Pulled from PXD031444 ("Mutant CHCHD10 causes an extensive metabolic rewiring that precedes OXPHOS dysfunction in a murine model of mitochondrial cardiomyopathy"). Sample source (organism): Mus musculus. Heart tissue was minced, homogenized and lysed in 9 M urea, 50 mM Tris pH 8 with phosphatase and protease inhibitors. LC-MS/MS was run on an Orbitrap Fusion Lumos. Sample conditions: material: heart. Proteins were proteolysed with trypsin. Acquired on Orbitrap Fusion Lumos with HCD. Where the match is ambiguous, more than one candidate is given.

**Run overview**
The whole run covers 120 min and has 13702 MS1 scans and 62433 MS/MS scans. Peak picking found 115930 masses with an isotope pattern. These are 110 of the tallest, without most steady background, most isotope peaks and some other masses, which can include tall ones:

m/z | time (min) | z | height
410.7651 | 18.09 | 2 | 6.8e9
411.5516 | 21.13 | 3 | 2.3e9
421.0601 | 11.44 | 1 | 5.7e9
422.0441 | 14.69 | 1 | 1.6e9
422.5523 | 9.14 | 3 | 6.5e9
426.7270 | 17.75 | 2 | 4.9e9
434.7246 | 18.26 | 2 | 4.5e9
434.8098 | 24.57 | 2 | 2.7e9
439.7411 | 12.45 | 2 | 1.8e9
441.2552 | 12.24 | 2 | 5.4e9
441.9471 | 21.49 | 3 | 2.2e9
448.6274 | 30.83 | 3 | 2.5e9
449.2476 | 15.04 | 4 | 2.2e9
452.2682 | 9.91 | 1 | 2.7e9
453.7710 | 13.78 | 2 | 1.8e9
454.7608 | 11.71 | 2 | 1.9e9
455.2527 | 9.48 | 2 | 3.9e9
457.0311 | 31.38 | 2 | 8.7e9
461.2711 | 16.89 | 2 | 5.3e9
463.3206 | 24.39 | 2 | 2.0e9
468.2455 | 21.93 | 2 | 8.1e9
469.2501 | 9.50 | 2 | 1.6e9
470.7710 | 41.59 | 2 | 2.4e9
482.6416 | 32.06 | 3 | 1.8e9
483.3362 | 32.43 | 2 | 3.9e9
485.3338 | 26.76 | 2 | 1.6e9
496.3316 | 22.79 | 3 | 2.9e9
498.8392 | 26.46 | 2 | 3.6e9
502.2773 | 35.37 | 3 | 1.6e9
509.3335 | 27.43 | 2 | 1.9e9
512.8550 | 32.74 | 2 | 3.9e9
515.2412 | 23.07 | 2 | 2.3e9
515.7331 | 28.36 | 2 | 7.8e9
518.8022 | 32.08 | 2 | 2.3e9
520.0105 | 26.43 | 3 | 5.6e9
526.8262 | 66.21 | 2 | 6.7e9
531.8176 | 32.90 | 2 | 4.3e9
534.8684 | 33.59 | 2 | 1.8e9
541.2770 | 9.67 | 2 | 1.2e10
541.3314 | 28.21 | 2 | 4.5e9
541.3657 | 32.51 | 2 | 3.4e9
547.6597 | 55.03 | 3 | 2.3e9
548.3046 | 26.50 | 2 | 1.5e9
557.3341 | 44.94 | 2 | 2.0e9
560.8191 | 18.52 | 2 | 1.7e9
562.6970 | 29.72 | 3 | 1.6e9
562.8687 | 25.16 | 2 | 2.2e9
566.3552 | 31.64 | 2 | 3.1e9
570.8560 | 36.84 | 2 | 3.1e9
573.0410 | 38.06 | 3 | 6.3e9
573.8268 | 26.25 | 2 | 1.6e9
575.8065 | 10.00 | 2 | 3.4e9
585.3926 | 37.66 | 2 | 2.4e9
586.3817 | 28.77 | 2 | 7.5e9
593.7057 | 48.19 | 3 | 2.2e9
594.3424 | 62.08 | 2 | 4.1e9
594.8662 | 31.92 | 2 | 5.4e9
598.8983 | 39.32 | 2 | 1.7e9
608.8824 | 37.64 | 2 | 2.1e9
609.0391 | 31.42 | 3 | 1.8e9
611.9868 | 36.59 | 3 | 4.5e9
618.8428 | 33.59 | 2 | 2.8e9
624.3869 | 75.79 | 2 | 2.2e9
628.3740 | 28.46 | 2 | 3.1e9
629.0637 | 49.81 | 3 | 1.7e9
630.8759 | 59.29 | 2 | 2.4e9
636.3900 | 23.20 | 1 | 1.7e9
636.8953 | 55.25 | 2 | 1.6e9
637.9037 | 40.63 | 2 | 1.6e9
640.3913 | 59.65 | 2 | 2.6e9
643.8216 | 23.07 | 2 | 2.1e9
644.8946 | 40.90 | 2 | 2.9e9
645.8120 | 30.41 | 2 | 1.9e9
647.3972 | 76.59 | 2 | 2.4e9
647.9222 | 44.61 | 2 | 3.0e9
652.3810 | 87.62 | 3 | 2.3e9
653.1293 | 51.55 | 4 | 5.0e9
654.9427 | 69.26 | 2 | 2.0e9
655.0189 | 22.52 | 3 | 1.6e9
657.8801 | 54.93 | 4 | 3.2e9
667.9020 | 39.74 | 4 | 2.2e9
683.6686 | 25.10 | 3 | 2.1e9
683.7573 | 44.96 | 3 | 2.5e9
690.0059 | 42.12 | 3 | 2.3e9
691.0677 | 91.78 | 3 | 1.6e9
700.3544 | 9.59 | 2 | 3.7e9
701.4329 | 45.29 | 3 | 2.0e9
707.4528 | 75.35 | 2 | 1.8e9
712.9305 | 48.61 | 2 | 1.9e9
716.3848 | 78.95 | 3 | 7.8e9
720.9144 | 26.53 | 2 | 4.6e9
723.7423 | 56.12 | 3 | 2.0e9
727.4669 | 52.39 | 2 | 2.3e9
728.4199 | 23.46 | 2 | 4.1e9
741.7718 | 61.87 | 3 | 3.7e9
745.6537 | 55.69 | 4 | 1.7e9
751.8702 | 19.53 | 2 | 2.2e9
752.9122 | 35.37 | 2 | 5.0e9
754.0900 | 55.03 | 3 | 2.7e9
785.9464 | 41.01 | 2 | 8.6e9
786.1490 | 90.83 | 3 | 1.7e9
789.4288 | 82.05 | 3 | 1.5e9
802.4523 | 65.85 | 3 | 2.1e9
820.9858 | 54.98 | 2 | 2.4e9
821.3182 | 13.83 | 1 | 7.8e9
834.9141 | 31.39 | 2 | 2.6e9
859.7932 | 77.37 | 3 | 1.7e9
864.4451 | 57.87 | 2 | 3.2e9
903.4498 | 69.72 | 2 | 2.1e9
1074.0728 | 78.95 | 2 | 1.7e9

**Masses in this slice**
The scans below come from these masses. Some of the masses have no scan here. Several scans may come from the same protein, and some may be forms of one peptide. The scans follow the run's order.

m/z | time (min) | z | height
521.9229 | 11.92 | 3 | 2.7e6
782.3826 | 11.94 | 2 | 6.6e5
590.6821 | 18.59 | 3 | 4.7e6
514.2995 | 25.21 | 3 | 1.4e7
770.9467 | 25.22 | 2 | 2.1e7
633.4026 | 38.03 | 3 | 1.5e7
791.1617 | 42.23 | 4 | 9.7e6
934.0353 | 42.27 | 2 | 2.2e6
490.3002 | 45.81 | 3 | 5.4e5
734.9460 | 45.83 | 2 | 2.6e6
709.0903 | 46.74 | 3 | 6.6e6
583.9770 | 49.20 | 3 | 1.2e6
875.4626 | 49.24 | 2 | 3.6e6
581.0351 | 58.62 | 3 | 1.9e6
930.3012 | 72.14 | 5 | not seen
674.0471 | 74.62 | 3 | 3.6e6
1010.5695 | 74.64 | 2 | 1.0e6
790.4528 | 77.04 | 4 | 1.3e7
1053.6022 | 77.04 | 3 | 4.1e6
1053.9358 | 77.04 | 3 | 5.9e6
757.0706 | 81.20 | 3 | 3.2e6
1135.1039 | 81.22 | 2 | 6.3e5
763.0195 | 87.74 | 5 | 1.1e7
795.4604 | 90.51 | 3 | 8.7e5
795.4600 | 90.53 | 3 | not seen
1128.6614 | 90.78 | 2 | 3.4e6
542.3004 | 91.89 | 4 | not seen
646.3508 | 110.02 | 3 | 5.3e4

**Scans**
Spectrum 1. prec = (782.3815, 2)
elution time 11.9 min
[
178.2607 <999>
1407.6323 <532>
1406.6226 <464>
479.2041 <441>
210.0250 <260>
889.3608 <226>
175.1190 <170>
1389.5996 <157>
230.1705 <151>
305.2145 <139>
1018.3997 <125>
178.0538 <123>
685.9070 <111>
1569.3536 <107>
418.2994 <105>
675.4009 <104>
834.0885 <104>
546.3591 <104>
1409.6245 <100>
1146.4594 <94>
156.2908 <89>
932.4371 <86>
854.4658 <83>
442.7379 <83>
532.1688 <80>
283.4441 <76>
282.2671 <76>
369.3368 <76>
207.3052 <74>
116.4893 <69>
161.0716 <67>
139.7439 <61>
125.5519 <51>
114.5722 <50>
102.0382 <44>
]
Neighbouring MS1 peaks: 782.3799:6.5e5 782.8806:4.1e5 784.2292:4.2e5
Sequence: (+304.21)-LQEGHTDC(+57.02)SGR (0.99)
From: Scavenger receptor cysteine-rich type 1 protein M130 (Cd163, Q2VLH6)
Interpreted peaks:
y1 175.1190
intact tag 305.2145
b1 418.2994
y4 479.2041
b2 546.3591
b3 675.4009
y8 889.3608
y9 1018.3997
y10 1146.4594

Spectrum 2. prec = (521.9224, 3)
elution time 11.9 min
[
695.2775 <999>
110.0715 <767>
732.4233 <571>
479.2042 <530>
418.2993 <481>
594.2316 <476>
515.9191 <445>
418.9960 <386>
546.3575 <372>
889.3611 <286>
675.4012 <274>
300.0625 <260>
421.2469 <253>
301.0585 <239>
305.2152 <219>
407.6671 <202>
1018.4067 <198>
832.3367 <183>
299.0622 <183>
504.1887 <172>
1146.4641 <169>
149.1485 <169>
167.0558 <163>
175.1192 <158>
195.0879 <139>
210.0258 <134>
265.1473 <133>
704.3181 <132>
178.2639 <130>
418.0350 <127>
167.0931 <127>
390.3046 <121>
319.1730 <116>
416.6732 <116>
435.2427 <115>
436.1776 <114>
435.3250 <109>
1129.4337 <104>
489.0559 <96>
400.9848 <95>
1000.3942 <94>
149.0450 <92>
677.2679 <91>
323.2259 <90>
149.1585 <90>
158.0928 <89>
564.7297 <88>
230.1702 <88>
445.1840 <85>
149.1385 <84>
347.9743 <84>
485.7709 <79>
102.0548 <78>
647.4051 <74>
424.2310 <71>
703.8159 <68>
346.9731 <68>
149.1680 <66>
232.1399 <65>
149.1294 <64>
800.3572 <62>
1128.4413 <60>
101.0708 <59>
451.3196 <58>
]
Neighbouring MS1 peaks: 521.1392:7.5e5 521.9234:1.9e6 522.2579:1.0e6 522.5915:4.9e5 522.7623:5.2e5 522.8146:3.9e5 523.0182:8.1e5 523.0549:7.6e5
The same neutral mass as scan 1, at another charge and at about the same time. Recurring here: that scan's b1, b2, b3, y1, y4, y8, y9 and y10.
Sequence: (+304.21)-LQEGHTDC(+57.02)SGR (0.99)
From: Scavenger receptor cysteine-rich type 1 protein M130 (Cd163, Q2VLH6)
Interpreted peaks:
Imm-Q 101.0708
Imm-E 102.0548
Imm-H 110.0715
y1-NH3 158.0928
internal GH-CO 167.0931
y1 175.1192
internal GH 195.0879
y2 232.1399
intact tag 305.2152
y3 319.1730
a1 390.3046
y7-H2O++ 407.6671
y7++ 416.6732
b1 418.2993
b5++ 435.2427
y8-H2O++ 436.1776
y8++ 445.1840
y4 479.2042
b6++ 485.7709
p-H2O+++ 515.9191
b2 546.3575
y10-H2O++ 564.7297
y5 594.2316
a3 647.4051
b3 675.4012
y6-H2O 677.2679
y6 695.2775
b4 732.4233
y7 832.3367
y8 889.3611
y9-H2O 1000.3942
y9 1018.4067
y10-H2O 1128.4413
y10-NH3 1129.4337
y10 1146.4641

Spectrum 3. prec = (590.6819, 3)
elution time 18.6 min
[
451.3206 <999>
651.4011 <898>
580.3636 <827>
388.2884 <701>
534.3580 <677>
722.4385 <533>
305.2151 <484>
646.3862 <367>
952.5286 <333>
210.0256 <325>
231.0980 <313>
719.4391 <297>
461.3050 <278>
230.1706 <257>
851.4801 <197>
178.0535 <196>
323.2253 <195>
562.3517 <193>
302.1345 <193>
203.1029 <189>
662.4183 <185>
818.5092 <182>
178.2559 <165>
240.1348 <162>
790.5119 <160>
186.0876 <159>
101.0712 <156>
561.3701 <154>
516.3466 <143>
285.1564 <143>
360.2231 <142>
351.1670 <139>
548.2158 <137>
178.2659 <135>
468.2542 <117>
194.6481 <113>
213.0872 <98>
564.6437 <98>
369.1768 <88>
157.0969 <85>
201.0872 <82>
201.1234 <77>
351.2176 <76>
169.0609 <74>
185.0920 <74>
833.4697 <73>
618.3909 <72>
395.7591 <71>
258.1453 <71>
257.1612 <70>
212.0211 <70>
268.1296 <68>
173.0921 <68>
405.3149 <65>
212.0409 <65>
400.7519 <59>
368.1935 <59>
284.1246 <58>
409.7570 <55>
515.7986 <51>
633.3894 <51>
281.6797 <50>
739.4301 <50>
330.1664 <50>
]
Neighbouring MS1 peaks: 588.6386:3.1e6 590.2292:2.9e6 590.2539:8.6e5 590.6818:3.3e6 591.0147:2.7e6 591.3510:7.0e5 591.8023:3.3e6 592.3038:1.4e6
Sequence: TK(+304.21)QGVTEAAEK(+304.21) (0.99)
From: Gamma-synuclein (Sncg, Q9Z0F7) (or a close relative)
Interpreted peaks:
Imm-Q 101.0712
internal GV 157.0969
internal EA-CO 173.0921
internal QG 186.0876
internal EA 201.0872
internal VT 201.1234
internal TE-CO 203.1029
internal TE-H2O 213.0872
internal TE 231.0980
internal GVT-H2O 240.1348
internal GVT 258.1453
y2-H2O++ 281.6797
internal TEA-H2O 284.1246
internal QGV 285.1564
internal TEA 302.1345
intact tag 305.2151
internal VTE 330.1664
b4-H2O++ 351.2176
b4++ 360.2231
b5-H2O++ 400.7519
b5++ 409.7570
y1 451.3206
y6-NH3++ 468.2542
b7-H2O++ 515.7986
b2-H2O 516.3466
b2 534.3580
internal K(+304.21)Q 561.3701
y2-H2O 562.3517
y2 580.3636
internal K(+304.21)QG 618.3909
y3-H2O 633.3894
y3 651.4011
b3 662.4183
b4 719.4391
y4 722.4385
a5 790.5119
b5 818.5092
y5-H2O 833.4697
y5 851.4801
y6 952.5286

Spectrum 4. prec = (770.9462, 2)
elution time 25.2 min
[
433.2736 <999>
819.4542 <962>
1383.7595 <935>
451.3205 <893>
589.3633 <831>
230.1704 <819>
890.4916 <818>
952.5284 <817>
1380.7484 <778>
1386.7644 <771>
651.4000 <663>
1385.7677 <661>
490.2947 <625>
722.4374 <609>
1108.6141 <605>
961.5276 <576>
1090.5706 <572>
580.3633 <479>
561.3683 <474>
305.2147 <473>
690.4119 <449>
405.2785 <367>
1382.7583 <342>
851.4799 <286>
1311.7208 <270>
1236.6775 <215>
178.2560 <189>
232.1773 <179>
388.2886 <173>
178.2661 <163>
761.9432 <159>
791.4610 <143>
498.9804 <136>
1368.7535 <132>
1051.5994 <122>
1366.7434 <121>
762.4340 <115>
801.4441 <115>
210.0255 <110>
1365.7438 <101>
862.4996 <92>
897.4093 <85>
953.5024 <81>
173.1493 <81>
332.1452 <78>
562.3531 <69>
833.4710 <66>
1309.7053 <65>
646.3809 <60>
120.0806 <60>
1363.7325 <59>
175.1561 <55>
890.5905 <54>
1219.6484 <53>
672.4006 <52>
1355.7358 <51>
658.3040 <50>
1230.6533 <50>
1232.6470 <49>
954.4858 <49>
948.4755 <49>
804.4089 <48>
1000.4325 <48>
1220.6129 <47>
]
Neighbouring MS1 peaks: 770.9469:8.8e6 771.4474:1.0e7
Compared with scan 3, the neutral mass is about 229.15 Da lighter. The peaks in common include scan 3's y1, y2, y3, y4, y5 and y6. Moved by the same mass: scan 3's b3 to 433.2736 (b1 here), b4 to 490.2947 (b2 here), b5 to 589.3633 (b3 here).
Sequence: (+304.21)-QGVTEAAEK(+304.21) (0.99)
From: Gamma-synuclein (Sncg, Q9Z0F7) (or a close relative)
Interpreted peaks:
intact tag 305.2147
a1 405.2785
b1 433.2736
y1 451.3205
b2 490.2947
a3 561.3683
y2-H2O 562.3531
y2 580.3633
b3 589.3633
y3 651.4000
b4-H2O 672.4006
b4 690.4119
y4 722.4374
p-H2O++ 761.9432
p-NH3++ 762.4340
a5 791.4610
b5-H2O 801.4441
b5 819.4542
y5-H2O 833.4710
y5 851.4799
a6 862.4996
b6 890.4916
y6 952.5284
b7 961.5276
y7 1051.5994
b8 1090.5706
y8 1108.6141

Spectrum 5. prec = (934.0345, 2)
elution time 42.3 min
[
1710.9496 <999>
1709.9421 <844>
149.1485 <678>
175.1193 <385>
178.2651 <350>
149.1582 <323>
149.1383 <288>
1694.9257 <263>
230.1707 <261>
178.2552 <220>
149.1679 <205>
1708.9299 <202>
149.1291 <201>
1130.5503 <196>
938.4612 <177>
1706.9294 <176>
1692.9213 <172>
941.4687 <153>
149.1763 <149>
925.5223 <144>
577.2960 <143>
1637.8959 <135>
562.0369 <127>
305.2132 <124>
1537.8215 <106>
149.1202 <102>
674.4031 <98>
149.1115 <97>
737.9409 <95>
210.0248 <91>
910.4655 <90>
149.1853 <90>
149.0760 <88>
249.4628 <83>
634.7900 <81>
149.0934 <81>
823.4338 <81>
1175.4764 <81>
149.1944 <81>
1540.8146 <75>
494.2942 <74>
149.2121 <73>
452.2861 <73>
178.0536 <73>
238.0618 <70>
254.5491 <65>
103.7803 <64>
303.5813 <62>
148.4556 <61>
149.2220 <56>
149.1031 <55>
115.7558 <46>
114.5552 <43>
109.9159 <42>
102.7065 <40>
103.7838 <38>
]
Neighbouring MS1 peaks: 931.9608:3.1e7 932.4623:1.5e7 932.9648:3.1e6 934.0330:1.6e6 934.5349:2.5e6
Sequence: unassigned

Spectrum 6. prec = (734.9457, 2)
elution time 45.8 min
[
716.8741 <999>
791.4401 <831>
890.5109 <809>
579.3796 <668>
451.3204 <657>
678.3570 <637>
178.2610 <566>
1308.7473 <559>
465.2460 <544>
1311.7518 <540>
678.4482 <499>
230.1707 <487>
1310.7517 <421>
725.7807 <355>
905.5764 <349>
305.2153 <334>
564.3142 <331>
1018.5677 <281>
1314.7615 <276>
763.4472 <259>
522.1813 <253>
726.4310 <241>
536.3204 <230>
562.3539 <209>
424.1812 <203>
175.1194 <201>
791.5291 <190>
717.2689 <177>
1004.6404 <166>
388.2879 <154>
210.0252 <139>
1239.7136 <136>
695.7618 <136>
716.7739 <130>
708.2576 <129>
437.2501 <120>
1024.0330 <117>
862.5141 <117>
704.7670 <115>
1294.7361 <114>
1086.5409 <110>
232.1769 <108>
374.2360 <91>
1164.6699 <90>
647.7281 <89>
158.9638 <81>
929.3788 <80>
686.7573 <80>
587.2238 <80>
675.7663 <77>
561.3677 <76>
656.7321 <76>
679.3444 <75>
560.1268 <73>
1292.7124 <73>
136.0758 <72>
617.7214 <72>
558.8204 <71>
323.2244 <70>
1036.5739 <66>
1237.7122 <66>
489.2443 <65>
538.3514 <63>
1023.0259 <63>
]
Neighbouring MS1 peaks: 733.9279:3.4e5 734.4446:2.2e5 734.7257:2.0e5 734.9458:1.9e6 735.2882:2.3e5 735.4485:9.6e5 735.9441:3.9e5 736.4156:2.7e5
Sequence: (+304.21)-C(+57.02)VNLVQK(+304.21) (0.99)
From: Transportin-1 (Tnpo1, Q8BFY9)
Interpreted peaks:
intact tag 305.2153
a1 437.2501
y1 451.3204
b1 465.2460
a2 536.3204
y2-H2O 561.3677
y2-NH3 562.3539
b2 564.3142
y2 579.3796
b3 678.3570
y3 678.4482
p-NH3++ 726.4310
a4 763.4472
b4 791.4401
y4 791.5291
a5 862.5141
b5 890.5109
y5 905.5764
y6 1004.6404
b6 1018.5677

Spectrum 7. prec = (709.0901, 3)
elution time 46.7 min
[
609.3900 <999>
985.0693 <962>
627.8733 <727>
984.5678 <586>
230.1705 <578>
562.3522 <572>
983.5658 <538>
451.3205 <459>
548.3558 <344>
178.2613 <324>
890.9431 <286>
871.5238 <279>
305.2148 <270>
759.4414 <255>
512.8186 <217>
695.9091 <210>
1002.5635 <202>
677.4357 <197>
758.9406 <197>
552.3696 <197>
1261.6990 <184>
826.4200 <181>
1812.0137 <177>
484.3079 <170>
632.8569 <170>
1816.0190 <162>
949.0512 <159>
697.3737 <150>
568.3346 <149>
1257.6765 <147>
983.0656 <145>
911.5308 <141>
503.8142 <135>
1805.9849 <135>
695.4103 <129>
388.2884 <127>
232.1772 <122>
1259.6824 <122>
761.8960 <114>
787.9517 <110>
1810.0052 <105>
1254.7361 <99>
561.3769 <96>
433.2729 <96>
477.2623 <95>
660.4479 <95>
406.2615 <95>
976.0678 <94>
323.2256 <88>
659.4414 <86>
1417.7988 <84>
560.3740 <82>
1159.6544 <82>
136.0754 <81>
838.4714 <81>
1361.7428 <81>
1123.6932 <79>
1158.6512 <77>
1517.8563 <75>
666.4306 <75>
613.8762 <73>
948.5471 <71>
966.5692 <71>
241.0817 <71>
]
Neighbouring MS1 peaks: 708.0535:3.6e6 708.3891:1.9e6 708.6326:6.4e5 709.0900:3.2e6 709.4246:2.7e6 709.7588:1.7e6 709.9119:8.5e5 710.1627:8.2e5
Sequence: (+304.21)-TK(+304.21)EGVMYVGTK(+304.21) (0.99)
From: Gamma-synuclein (Sncg, Q9Z0F7)
Interpreted peaks:
Imm-Y 136.0754
intact tag 305.2148
b1 406.2615
y1 451.3205
b3++ 484.3079
b4-H2O++ 503.8142
b4++ 512.8186
y2 552.3696
b5++ 562.3522
y3 609.3900
b6++ 627.8733
b8++ 758.9406
b8++ iso1 759.4414
y5 871.5238
y6 1002.5635
b5 1123.6932
y8 1158.6512
y8 iso1 1159.6544
b6 1254.7361
b7 1417.7988

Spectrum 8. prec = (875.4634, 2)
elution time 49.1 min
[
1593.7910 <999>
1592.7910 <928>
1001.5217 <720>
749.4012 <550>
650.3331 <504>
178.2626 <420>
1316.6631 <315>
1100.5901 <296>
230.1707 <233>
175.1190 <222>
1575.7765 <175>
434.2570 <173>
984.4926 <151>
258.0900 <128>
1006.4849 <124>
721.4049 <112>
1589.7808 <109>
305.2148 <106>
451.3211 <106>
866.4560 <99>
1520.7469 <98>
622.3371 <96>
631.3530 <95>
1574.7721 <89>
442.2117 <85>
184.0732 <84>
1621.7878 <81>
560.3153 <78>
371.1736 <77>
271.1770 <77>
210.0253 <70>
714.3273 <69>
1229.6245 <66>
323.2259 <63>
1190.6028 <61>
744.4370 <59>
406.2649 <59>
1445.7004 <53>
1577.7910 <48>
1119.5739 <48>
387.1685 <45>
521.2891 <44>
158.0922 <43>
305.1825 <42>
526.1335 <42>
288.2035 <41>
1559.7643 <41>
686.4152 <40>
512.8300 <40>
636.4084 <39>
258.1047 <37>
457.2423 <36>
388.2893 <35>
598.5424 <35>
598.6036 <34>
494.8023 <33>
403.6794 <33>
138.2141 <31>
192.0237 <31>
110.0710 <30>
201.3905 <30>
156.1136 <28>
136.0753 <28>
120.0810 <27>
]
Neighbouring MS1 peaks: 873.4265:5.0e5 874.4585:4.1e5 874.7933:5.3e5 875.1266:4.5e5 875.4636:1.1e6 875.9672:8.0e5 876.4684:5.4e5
Sequence: (+304.21)-ESEVPC(+57.02)IASGQLR (0.99)
From: Scavenger receptor cysteine-rich type 1 protein M130 (Cd163, Q2VLH6)
Interpreted peaks:
y1-NH3 158.0922
y1 175.1190
internal PC(+57.02) 258.0900
y2-NH3 271.1770
y2 288.2035
intact tag 305.2148
internal PC(+57.02)I 371.1736
a1 406.2649
b1 434.2570
internal PC(+57.02)IA 442.2117
b2 521.2891
y5 560.3153
a3 622.3371
y6 631.3530
b3 650.3331
a4 721.4049
y7 744.4370
b4 749.4012
p-H2O++ 866.4560
y9-NH3 984.4926
y9 1001.5217
b6 1006.4849
y10 1100.5901
b7 1119.5739
b8 1190.6028
y11 1229.6245
y12 1316.6631
b11-NH3 1445.7004

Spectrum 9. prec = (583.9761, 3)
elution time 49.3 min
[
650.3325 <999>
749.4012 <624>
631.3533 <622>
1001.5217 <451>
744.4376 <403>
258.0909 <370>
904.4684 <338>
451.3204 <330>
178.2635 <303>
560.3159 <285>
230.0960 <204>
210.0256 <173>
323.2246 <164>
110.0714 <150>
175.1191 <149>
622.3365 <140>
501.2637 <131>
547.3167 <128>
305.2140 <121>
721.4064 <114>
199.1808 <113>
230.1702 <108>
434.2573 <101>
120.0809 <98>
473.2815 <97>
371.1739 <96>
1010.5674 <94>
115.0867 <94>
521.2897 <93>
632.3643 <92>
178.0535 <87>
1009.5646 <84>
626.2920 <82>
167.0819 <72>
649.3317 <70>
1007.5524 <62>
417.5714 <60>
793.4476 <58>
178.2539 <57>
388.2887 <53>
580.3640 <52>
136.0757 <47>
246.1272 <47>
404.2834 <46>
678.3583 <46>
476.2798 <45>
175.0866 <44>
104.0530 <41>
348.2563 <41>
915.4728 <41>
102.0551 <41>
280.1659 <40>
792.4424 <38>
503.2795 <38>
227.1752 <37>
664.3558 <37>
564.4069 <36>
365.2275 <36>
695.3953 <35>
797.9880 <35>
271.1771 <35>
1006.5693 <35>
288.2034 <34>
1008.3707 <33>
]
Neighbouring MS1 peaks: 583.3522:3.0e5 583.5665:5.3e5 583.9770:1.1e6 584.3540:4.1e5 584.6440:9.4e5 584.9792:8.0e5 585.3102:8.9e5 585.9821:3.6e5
Same neutral mass as scan 8, in a different charge state and at about the same time. The peaks in common include that scan's b3, b4, y1, y2, y5, y6, y7 and y9.
Sequence: (+304.21)-ESEVPC(+57.02)IASGQLR (0.99)
From: Scavenger receptor cysteine-rich type 1 protein M130 (Cd163, Q2VLH6)
Interpreted peaks:
Imm-E 102.0551
y1 175.1191
internal PC(+57.02)-CO 230.0960
internal PC(+57.02) 258.0909
y2-NH3 271.1771
y2 288.2034
intact tag 305.2140
internal PC(+57.02)I 371.1739
b1 434.2573
y4 473.2815
y9++ 501.2637
b2-H2O 503.2795
b2 521.2897
y5 560.3159
a3 622.3365
y6 631.3533
b3 650.3325
a4 721.4064
y7 744.4376
b4 749.4012
y8 904.4684
y9 1001.5217

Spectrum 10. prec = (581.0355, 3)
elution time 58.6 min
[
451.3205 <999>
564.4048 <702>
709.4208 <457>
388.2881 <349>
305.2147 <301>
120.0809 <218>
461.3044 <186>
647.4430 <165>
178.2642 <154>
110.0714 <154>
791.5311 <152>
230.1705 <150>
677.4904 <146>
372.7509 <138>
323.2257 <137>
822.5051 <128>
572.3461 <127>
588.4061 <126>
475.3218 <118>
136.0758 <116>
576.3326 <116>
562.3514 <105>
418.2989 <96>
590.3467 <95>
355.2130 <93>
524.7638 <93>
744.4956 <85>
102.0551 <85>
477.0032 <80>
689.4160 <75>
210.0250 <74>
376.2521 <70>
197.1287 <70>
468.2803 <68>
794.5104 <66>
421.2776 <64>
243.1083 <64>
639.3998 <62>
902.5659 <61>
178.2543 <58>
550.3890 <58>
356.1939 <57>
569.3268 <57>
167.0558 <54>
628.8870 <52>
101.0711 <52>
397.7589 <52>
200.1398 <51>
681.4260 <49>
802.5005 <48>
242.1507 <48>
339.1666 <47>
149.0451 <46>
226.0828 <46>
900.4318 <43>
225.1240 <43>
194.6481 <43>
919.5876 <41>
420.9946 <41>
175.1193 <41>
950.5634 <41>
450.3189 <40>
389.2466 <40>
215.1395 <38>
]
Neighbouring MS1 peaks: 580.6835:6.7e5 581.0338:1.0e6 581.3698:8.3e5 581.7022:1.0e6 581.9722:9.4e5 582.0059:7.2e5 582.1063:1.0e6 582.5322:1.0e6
Sequence: FK(+304.21)EIQNLIK(+304.21) (0.99)
From: Isochorismatase domain-containing protein 1 (Isoc1, Q91V64)
Interpreted peaks:
Imm-Q 101.0711
Imm-E 102.0551
Imm-F 120.0809
internal IQ 242.1507
internal QN 243.1083
intact tag 305.2147
b3++ 355.2130
internal IQN 356.1939
y1 451.3205
internal K(+304.21)E 562.3514
y2 564.4048
y3 677.4904
a3 681.4260
b3 709.4208
y4 791.5311
a4 794.5104
b4 822.5051
y5-NH3 902.5659
y5 919.5876
b5 950.5634

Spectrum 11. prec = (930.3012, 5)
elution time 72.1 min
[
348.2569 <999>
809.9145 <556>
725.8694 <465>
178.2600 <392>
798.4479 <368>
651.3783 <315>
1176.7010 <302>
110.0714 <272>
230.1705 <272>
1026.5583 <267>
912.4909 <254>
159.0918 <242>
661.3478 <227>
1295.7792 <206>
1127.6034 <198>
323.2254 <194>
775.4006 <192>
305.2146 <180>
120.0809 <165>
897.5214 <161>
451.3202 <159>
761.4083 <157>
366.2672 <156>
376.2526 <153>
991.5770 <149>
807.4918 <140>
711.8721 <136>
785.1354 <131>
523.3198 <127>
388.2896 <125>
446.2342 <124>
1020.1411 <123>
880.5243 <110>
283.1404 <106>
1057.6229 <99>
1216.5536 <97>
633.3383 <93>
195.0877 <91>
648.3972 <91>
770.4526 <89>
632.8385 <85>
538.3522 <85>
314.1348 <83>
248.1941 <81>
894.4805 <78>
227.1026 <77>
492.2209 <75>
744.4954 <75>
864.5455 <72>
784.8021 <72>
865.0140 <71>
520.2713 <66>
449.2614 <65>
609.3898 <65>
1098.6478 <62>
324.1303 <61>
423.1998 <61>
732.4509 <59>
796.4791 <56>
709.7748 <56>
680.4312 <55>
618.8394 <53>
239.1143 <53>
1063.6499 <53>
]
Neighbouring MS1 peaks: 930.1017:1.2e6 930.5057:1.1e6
Sequence: unidentified

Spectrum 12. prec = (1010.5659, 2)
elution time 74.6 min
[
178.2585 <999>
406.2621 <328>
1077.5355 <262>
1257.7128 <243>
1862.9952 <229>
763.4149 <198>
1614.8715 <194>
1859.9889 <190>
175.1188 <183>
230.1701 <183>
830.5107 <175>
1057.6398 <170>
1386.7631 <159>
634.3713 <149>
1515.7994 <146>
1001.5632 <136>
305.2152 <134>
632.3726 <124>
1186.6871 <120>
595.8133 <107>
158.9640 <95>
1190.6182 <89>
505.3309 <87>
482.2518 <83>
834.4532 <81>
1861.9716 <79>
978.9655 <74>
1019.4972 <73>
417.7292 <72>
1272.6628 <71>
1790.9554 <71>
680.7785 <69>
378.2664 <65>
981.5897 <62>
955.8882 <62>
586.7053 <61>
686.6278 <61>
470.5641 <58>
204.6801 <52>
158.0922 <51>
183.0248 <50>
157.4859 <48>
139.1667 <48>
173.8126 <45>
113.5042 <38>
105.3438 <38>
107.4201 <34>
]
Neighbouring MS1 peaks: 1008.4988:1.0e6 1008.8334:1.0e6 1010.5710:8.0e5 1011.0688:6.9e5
Sequence: (+304.21)-TVEEAENIVVTTGVVR (0.99)
From: Gamma-synuclein (Sncg, Q9Z0F7)
Interpreted peaks:
y1-NH3 158.0922
y1 175.1188
intact tag 305.2152
a1 378.2664
b1 406.2621
b2 505.3309
y6 632.3726
b3 634.3713
b4 763.4149
y8 830.5107
b5 834.4532
p-H2O++ 1001.5632
y10 1057.6398
b7 1077.5355
y11 1186.6871
b8 1190.6182
y12 1257.7128
b9-NH3 1272.6628
y13 1386.7631
y14 1515.7994
y15 1614.8715

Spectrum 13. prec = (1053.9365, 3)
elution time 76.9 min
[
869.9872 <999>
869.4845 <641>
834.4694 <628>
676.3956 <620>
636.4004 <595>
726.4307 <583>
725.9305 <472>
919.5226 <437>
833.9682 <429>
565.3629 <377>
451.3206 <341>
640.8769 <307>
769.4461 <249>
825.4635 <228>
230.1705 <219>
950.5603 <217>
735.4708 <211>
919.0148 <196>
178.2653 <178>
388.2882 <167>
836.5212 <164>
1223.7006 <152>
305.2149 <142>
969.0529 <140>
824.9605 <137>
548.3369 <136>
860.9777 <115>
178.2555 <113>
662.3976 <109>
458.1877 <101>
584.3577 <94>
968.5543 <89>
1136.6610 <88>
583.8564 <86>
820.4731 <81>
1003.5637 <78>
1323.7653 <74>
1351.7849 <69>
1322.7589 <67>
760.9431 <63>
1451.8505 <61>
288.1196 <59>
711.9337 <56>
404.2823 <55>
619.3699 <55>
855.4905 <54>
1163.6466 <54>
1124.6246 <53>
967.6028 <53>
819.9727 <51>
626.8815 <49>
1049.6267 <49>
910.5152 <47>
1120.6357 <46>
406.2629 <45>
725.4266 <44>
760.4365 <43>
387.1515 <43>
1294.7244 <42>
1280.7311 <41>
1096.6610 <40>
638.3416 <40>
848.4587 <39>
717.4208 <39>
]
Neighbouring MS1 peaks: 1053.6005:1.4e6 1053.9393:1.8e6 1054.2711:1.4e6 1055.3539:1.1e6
Sequence: (+304.21)-TK(+304.21)EQANAVSEAVVSSVNTVANK(+304.21) as its M+1 isotope (0.99)
From: Gamma-synuclein (Sncg, Q9Z0F7)
Interpreted peaks:
internal SEA 288.1196
intact tag 305.2149
b1 406.2629
y1 451.3206
b4++ 548.3369
y2 565.3629
b5++ 583.8564
b5++ iso1 584.3577
y3-NH3 619.3699
y3 636.4004
b6++ 640.8769
b7++ 676.3956
b8-NH3++ 717.4208
b8++ 725.9305
b8++ iso1 726.4307
y4 735.4708
b9-H2O++ 760.4365
b9-H2O++ iso1 760.9431
b9++ 769.4461
b10-H2O++ 824.9605
b10-H2O++ iso1 825.4635
b10++ 833.9682
b10++ iso1 834.4694
y5 836.5212
b11-NH3++ 860.9777
b11++ 869.4845
b11++ iso1 869.9872
b12-NH3++ 910.5152
b12++ 919.0148
b12++ iso1 919.5226
y6 950.5603
b3 967.6028
b13++ 968.5543
b13++ iso1 969.0529
b14-NH3++ 1003.5637
y7 1049.6267
y8 1136.6610
y9 1223.7006
y10 1322.7589
y10 iso1 1323.7653
b7 1351.7849

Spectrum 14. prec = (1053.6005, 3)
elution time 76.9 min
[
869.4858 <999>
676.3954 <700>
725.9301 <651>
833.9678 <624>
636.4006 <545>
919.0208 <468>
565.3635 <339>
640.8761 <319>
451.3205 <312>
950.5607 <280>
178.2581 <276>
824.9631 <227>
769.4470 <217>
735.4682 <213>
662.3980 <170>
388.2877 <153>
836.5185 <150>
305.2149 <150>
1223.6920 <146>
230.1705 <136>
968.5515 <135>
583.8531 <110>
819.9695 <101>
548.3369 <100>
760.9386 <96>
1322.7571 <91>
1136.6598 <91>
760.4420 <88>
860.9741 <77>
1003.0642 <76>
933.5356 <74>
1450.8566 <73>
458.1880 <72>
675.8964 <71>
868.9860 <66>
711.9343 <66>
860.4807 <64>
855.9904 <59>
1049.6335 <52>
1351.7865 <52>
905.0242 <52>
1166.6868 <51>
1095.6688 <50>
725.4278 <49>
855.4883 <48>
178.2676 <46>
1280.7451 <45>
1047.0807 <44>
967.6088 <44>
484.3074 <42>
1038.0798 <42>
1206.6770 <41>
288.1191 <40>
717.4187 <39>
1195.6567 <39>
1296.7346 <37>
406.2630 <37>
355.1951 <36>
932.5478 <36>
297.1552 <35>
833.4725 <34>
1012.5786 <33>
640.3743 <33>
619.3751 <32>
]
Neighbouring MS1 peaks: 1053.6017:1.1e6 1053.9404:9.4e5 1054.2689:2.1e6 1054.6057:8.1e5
Sequence: (+304.21)-TK(+304.21)EQANAVSEAVVSSVNTVANK(+304.21) (0.99)
From: Gamma-synuclein (Sncg, Q9Z0F7)
Interpreted peaks:
internal SEA 288.1191
intact tag 305.2149
b1 406.2630
y1 451.3205
b3++ 484.3074
b4++ 548.3369
y2 565.3635
b5++ 583.8531
y3-NH3 619.3751
y3 636.4006
b6++ 640.8761
b7++ 676.3954
b8-NH3++ 717.4187
b8++ 725.9301
y4 735.4682
b9-H2O++ 760.4420
b9-NH3++ 760.9386
b9++ 769.4470
b10-H2O++ 824.9631
b10++ 833.9678
y5 836.5185
b11-H2O++ 860.4807
b11-NH3++ 860.9741
b11++ 869.4858
b12++ 919.0208
y6-H2O 932.5478
y6-NH3 933.5356
y6 950.5607
b3 967.6088
b13++ 968.5515
b14-H2O++ 1003.0642
b15-NH3++ 1047.0807
y7 1049.6335
b4 1095.6688
y8 1136.6598
y9-NH3 1206.6770
y9 1223.6920
b6 1280.7451
y10 1322.7571
b7 1351.7865
b8 1450.8566

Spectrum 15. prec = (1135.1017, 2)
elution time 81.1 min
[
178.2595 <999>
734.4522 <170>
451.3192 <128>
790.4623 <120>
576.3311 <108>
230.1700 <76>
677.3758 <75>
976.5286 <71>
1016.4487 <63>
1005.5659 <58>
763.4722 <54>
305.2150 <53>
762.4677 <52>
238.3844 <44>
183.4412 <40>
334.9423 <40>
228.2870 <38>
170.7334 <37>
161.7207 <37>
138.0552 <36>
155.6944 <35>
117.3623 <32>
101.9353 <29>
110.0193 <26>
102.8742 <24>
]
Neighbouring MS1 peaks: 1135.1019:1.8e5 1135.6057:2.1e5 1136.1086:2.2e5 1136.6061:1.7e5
Sequence: (+304.21)-GVDTLWQC(+57.02)PSSPWK(+304.21) (0.99)
From: Scavenger receptor cysteine-rich type 1 protein M130 (Cd163, Q2VLH6)
Interpreted peaks:
intact tag 305.2150
y1 451.3192
b3 576.3311
b4 677.3758
y3 734.4522
a5 762.4677
b5 790.4623
y6 1005.5659

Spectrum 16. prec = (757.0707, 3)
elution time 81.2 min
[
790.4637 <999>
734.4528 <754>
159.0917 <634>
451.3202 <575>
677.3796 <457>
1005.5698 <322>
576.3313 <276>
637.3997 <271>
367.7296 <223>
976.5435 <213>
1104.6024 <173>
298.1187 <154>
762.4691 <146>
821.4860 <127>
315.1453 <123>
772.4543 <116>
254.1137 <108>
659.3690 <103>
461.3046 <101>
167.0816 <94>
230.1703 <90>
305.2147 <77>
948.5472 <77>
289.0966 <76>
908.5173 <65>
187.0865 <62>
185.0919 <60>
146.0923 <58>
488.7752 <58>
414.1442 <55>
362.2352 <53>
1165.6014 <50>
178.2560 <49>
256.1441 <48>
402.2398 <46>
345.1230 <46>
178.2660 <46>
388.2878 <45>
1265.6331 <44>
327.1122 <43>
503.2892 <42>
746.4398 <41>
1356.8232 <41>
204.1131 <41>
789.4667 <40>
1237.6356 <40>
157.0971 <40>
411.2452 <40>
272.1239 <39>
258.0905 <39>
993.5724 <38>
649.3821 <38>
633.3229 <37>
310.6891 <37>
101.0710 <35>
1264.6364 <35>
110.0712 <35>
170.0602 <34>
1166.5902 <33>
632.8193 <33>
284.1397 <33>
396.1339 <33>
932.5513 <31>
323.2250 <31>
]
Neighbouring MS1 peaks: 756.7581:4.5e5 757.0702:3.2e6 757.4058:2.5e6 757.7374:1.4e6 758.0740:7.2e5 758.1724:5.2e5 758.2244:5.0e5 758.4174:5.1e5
Same neutral mass as scan 15, at another charge and at about the same time. Shared peaks include scan 15's b3, b4, b5, y1, y3 and y6.
Sequence: (+304.21)-GVDTLWQC(+57.02)PSSPWK(+304.21) (0.99)
From: Scavenger receptor cysteine-rich type 1 protein M130 (Cd163, Q2VLH6)
Interpreted peaks:
Imm-Q 101.0710
internal PS-CO 157.0971
Imm-W 159.0917
internal PS-H2O 167.0816
internal PS 185.0919
internal PSS-H2O 254.1137
internal PW-CO 256.1441
internal C(+57.02)P 258.0905
internal PSS 272.1239
internal PW 284.1397
internal QC(+57.02) 289.0966
intact tag 305.2147
y2-NH3++ 310.6891
internal WQ 315.1453
internal C(+57.02)PS-H2O 327.1122
internal C(+57.02)PS 345.1230
b1 362.2352
y3++ 367.7296
y4-H2O++ 402.2398
y4++ 411.2452
y1 451.3202
b2 461.3046
y6++ 503.2892
b3 576.3313
y2 637.3997
a4 649.3821
b4-H2O 659.3690
b4 677.3796
y3 734.4528
a5 762.4691
b5-H2O 772.4543
b5 790.4637
y4 821.4860
y5 908.5173
a6 948.5472
b6 976.5435
y6 1005.5698
b7 1104.6024
y7 1165.6014
b8 1264.6364
b8 iso1 1265.6331

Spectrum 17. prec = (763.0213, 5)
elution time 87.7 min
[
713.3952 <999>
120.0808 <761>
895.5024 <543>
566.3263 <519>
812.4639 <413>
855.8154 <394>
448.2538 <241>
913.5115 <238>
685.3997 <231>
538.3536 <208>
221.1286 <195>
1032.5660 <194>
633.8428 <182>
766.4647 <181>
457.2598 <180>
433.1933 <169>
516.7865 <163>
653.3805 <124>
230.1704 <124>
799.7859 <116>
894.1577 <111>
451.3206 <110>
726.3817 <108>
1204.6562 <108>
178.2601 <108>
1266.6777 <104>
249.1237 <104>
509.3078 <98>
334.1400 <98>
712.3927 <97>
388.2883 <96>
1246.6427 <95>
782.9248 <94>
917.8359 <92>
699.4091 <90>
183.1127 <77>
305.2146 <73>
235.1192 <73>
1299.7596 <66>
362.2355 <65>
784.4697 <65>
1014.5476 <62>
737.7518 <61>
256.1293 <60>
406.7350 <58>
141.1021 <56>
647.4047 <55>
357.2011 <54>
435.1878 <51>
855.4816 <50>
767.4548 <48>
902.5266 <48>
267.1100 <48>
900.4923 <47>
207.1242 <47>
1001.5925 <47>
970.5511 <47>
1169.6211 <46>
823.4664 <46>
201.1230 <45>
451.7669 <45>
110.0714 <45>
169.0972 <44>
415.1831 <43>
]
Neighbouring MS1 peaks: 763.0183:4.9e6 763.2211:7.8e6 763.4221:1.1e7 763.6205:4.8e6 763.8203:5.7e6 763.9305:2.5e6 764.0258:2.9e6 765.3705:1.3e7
Sequence: (+304.21)-GFGFVTFADPASVDK(+304.21)VLGQPHHELDSK(+304.21) (0.99)
From: RNA-binding protein Musashi homolog 2 (Msi2, Q920Q6)
Interpreted peaks:
Imm-H 110.0714
Imm-F 120.0808
internal PA-CO 141.1021
internal PA 169.0972
internal VT-H2O 183.1127
internal VT 201.1230
internal PH-CO 207.1242
internal TF-CO 221.1286
internal PH 235.1192
internal TF 249.1237
internal PAS 256.1293
internal HE 267.1100
intact tag 305.2146
internal FAD 334.1400
b1 362.2355
internal TFAD 435.1878
y5++ 448.2538
y1 451.3206
b2 509.3078
y6++ 516.7865
y2 538.3536
b3 566.3263
y8++ 633.8428
internal VDK(+304.21) 647.4047
y3 653.3805
a4 685.3997
y13+++ 699.4091
b4 713.3952
y10++ 726.3817
y14+++ 737.7518
y4 766.4647
y11++ 782.9248
a5 784.4697
y16+++ 799.7859
b5 812.4639
y17+++ 823.4664
y18+++ 855.8154
y19+++ 894.1577
y5 895.5024
internal PASVDK(+304.21) 902.5266
b6 913.5115
y20+++ 917.8359
y6-H2O 1014.5476
y6 1032.5660
y7 1169.6211
b9 1246.6427
y8 1266.6777

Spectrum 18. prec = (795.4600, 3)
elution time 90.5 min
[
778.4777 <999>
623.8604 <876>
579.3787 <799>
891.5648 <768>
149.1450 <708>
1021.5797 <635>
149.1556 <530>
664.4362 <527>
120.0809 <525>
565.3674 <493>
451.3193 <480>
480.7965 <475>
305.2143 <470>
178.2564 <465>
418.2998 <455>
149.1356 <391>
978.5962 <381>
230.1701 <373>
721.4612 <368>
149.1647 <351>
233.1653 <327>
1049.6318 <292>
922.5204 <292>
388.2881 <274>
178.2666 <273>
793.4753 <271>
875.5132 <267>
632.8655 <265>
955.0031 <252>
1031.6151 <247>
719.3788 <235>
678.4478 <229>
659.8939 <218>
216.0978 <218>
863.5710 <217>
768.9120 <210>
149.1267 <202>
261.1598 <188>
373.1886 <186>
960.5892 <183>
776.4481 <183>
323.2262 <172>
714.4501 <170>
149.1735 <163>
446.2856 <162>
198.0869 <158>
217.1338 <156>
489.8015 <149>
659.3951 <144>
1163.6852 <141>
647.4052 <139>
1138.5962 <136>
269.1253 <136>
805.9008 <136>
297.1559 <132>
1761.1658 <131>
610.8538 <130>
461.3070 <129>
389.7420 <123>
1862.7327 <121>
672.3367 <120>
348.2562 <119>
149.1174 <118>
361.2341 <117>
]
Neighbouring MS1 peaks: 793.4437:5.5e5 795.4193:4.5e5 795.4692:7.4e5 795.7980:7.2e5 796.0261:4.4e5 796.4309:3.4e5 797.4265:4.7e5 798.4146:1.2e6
Sequence: (+304.21)-IFVGGLSANTVVEDVK(+304.21)Q (0.99)
From: RNA-binding protein Musashi homolog 2 (Msi2, Q920Q6)
Interpreted peaks:
Imm-F 120.0809
internal NT-H2O 198.0869
internal NT 216.0978
intact tag 305.2143
b1 418.2998
b2 565.3674
y2 579.3787
internal DVK(+304.21) 647.4052
b3 664.4362
y3 678.4478
b4 721.4612
y4-NH3 776.4481
b5 778.4777
y4 793.4753
a6 863.5710
b6 891.5648
y5 922.5204
b7-H2O 960.5892
b7 978.5962
y6 1021.5797
b8-H2O 1031.6151
b8 1049.6318
b9 1163.6852

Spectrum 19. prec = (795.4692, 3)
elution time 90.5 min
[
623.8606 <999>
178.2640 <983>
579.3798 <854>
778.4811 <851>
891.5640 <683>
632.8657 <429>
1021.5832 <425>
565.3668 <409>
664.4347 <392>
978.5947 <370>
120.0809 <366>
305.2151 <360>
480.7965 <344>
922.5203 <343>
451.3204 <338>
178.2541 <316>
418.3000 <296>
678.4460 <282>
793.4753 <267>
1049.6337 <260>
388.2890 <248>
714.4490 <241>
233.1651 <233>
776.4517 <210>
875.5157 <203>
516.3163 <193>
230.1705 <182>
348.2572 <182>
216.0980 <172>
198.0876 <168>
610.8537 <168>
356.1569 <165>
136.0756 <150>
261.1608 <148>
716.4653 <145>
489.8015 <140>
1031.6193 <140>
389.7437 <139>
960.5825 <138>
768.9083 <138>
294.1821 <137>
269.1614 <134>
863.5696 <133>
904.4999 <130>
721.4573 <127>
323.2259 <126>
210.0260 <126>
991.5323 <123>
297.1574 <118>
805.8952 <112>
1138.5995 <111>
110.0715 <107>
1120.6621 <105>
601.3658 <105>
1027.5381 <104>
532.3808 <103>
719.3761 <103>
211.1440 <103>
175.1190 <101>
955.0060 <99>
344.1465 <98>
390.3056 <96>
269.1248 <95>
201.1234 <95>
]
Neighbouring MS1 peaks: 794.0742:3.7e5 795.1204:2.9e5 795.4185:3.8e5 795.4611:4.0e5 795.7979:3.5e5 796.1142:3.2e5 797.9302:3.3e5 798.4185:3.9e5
The same precursor as scan 18 and at about the same time. The peaks in common include scan 18's b6, b7, b8, y2, y3, y4, y5 and y6.
Sequence: (+304.21)-IFVGGLSANTVVEDVK(+304.21)Q (0.90)
From: RNA-binding protein Musashi homolog 2 (Msi2, Q920Q6)
Interpreted peaks:
Imm-F 120.0809
internal NT-H2O 198.0876
internal LS 201.1234
internal NT 216.0980
intact tag 305.2151
internal VED 344.1465
a1 390.3056
b1 418.3000
internal VK(+304.21) 532.3808
b2 565.3668
y2 579.3798
b3 664.4347
y3 678.4460
b4 721.4573
y4-NH3 776.4517
b5 778.4811
y4 793.4753
a6 863.5696
b6 891.5640
y5-H2O 904.4999
y5 922.5203
b7-H2O 960.5825
b7 978.5947
y6 1021.5832
b8-H2O 1031.6193
b8 1049.6337
y7 1120.6621

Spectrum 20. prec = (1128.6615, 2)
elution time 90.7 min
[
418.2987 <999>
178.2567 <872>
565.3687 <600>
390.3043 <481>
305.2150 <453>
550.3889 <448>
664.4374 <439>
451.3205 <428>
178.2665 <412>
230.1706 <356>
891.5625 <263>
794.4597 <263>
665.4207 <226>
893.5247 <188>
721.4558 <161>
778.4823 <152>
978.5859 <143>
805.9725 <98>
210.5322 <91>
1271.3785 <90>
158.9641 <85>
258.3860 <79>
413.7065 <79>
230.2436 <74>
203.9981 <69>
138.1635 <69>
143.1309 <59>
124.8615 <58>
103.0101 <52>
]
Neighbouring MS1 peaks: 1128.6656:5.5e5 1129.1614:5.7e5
Against scan 18, the neutral mass is about 128.05 Da lighter. Recurring here: that scan's b1, b2, b3, b4, b5, b6 and b7. Shifted by that mass: scan 18's y2 to 451.3205 (y1 here), y3 to 550.3889 (y2 here), y4 to 665.4207 (y3 here), y5 to 794.4597 (y4 here), y6 to 893.5247 (y5 here).
Sequence: (+304.21)-IFVGGLSANTVVEDVK(+304.21) (0.99)
From: RNA-binding protein Musashi homolog 2 (Msi2, Q920Q6)
Interpreted peaks:
intact tag 305.2150
a1 390.3043
b1 418.2987
y1 451.3205
y2 550.3889
b2 565.3687
b3 664.4374
y3 665.4207
b4 721.4558
b5 778.4823
y4 794.4597
b6 891.5625
y5 893.5247
b7 978.5859

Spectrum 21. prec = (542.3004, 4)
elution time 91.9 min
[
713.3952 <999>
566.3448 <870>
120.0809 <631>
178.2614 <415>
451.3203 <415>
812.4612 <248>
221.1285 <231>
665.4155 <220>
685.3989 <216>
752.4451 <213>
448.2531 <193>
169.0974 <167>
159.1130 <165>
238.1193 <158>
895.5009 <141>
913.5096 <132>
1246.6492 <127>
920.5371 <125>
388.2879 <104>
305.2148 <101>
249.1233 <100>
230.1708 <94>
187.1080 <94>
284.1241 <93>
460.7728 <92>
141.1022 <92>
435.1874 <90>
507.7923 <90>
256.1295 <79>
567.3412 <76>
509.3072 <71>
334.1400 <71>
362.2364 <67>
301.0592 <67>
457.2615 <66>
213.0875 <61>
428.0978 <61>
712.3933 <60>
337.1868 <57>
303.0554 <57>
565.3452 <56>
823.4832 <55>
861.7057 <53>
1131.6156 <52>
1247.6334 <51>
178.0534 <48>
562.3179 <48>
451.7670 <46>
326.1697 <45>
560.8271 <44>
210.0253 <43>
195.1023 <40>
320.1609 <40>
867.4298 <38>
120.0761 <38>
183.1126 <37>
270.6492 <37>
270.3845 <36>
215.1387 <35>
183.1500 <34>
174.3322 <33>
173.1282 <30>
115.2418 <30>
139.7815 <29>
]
Compared with scan 17, this peptide measures about 1644.90 Da lighter. Recurring here: scan 17's b1, b2, b4, b5, b6, b9 and y1.
Sequence: (+304.21)-GFGFVTFADPASVDK(+304.21) (0.99)
From: RNA-binding protein Musashi homolog 2 (Msi2, Q920Q6)
Interpreted peaks:
Imm-F 120.0809
internal PA-CO 141.1022
internal SV-CO 159.1130
internal PA 169.0974
internal SV 187.1080
internal DP 213.0875
internal TF-CO 221.1285
internal PAS-H2O 238.1193
internal TF 249.1233
internal PAS 256.1295
internal ADP 284.1241
intact tag 305.2148
internal TFA 320.1609
internal FAD 334.1400
b1 362.2364
internal TFAD 435.1874
y1 451.3203
y6-H2O++ 451.7670
y6++ 460.7728
b2 509.3072
y2 566.3448
y3 665.4155
a4 685.3989
b4 713.3952
y4 752.4451
b5 812.4612
y5 823.4832
b6-H2O 895.5009
b6 913.5096
y6 920.5371
b8 1131.6156
b9 1246.6492

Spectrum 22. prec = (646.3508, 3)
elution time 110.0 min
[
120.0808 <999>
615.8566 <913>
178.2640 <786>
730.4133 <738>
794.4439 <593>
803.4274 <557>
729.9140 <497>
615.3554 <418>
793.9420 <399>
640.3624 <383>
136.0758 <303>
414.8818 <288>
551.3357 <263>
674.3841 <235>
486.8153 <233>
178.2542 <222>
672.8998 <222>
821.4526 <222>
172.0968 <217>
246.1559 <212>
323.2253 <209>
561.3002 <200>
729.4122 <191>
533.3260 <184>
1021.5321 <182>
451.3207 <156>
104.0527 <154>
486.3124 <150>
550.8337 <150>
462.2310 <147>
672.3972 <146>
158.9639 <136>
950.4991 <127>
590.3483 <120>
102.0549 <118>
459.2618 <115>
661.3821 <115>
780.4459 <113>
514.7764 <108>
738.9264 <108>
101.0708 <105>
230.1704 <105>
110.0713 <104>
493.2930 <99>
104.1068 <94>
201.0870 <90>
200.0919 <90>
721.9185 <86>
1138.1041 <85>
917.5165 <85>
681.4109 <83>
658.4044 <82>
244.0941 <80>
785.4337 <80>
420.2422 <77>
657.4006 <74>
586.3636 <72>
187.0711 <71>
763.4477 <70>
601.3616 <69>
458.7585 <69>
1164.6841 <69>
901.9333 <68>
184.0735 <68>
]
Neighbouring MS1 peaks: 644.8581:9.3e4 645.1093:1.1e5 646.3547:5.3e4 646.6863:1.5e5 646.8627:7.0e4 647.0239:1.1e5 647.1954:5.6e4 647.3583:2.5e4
Sequence: (+304.21)-TSFYLAEFLVSEAR (0.99)
From: Gamma-glutamyl hydrolase (Ggh, Q9Z0L8)
Interpreted peaks:
Imm-E 102.0549
Imm-F 120.0808
Imm-Y 136.0758
y2 246.1559
y4 462.2310
b2 493.2930
y5 561.3002
b3 640.3624
y6 674.3841
b4 803.4274
y7 821.4526
y8 950.4991
y9 1021.5321

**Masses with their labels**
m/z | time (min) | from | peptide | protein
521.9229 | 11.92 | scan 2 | (+304.21)-LQEGHTDC(+57.02)SGR | Cd163
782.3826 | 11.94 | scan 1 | (+304.21)-LQEGHTDC(+57.02)SGR | Cd163
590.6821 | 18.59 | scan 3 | TK(+304.21)QGVTEAAEK(+304.21) | Sncg (or a close relative)
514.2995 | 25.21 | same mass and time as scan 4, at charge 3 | (+304.21)-QGVTEAAEK(+304.21) | Sncg (or a close relative)
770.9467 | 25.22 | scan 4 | (+304.21)-QGVTEAAEK(+304.21) | Sncg (or a close relative)
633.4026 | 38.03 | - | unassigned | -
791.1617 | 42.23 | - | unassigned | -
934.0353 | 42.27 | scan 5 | unassigned | -
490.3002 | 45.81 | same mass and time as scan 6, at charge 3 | (+304.21)-C(+57.02)VNLVQK(+304.21) | Tnpo1
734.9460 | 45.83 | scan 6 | (+304.21)-C(+57.02)VNLVQK(+304.21) | Tnpo1
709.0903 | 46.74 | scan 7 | (+304.21)-TK(+304.21)EGVMYVGTK(+304.21) | Sncg
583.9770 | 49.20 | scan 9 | (+304.21)-ESEVPC(+57.02)IASGQLR | Cd163
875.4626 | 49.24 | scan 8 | (+304.21)-ESEVPC(+57.02)IASGQLR | Cd163
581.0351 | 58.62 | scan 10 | FK(+304.21)EIQNLIK(+304.21) | Isoc1
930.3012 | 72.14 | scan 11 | unassigned | -
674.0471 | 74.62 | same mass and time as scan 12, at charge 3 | (+304.21)-TVEEAENIVVTTGVVR | Sncg
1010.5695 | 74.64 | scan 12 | (+304.21)-TVEEAENIVVTTGVVR | Sncg
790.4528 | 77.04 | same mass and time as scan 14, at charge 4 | (+304.21)-TK(+304.21)EQANAVSEAVVSSVNTVANK(+304.21) | Sncg
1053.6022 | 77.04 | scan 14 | (+304.21)-TK(+304.21)EQANAVSEAVVSSVNTVANK(+304.21) | Sncg
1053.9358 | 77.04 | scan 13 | (+304.21)-TK(+304.21)EQANAVSEAVVSSVNTVANK(+304.21) as its M+1 isotope | Sncg
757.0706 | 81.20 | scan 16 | (+304.21)-GVDTLWQC(+57.02)PSSPWK(+304.21) | Cd163
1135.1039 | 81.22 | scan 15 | (+304.21)-GVDTLWQC(+57.02)PSSPWK(+304.21) | Cd163
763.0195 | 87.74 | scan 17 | (+304.21)-GFGFVTFADPASVDK(+304.21)VLGQPHHELDSK(+304.21) | Msi2
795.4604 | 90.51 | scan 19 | (+304.21)-IFVGGLSANTVVEDVK(+304.21)Q | Msi2
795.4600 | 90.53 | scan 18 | (+304.21)-IFVGGLSANTVVEDVK(+304.21)Q | Msi2
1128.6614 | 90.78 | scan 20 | (+304.21)-IFVGGLSANTVVEDVK(+304.21) | Msi2
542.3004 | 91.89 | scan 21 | (+304.21)-GFGFVTFADPASVDK(+304.21) | Msi2
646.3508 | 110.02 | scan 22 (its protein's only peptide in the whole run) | (+304.21)-TSFYLAEFLVSEAR | Ggh (rests on one peptide)

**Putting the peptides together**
- Scans 1, 2, 8, 9, 15 and 16: 3 peptides of Scavenger receptor cysteine-rich type 1 protein M130 (Cd163, Q2VLH6). These scans cover residues 708-720, 898-911 and 932-942 of its 1121 residues.
- Scans 3, 4, 7, 12, 13 and 14: 5 peptides of Gamma-synuclein (Sncg, Q9Z0F7). These scans cover residues 22-43 and 59-96 of its 123 residues. 2 of the peptides could also come from a close relative.
- Scans 17, 18, 19, 20 and 21: 4 peptides of RNA-binding protein Musashi homolog 2 (Msi2, Q920Q6). These scans cover residues 63-89 and 112-128 of its 346 residues.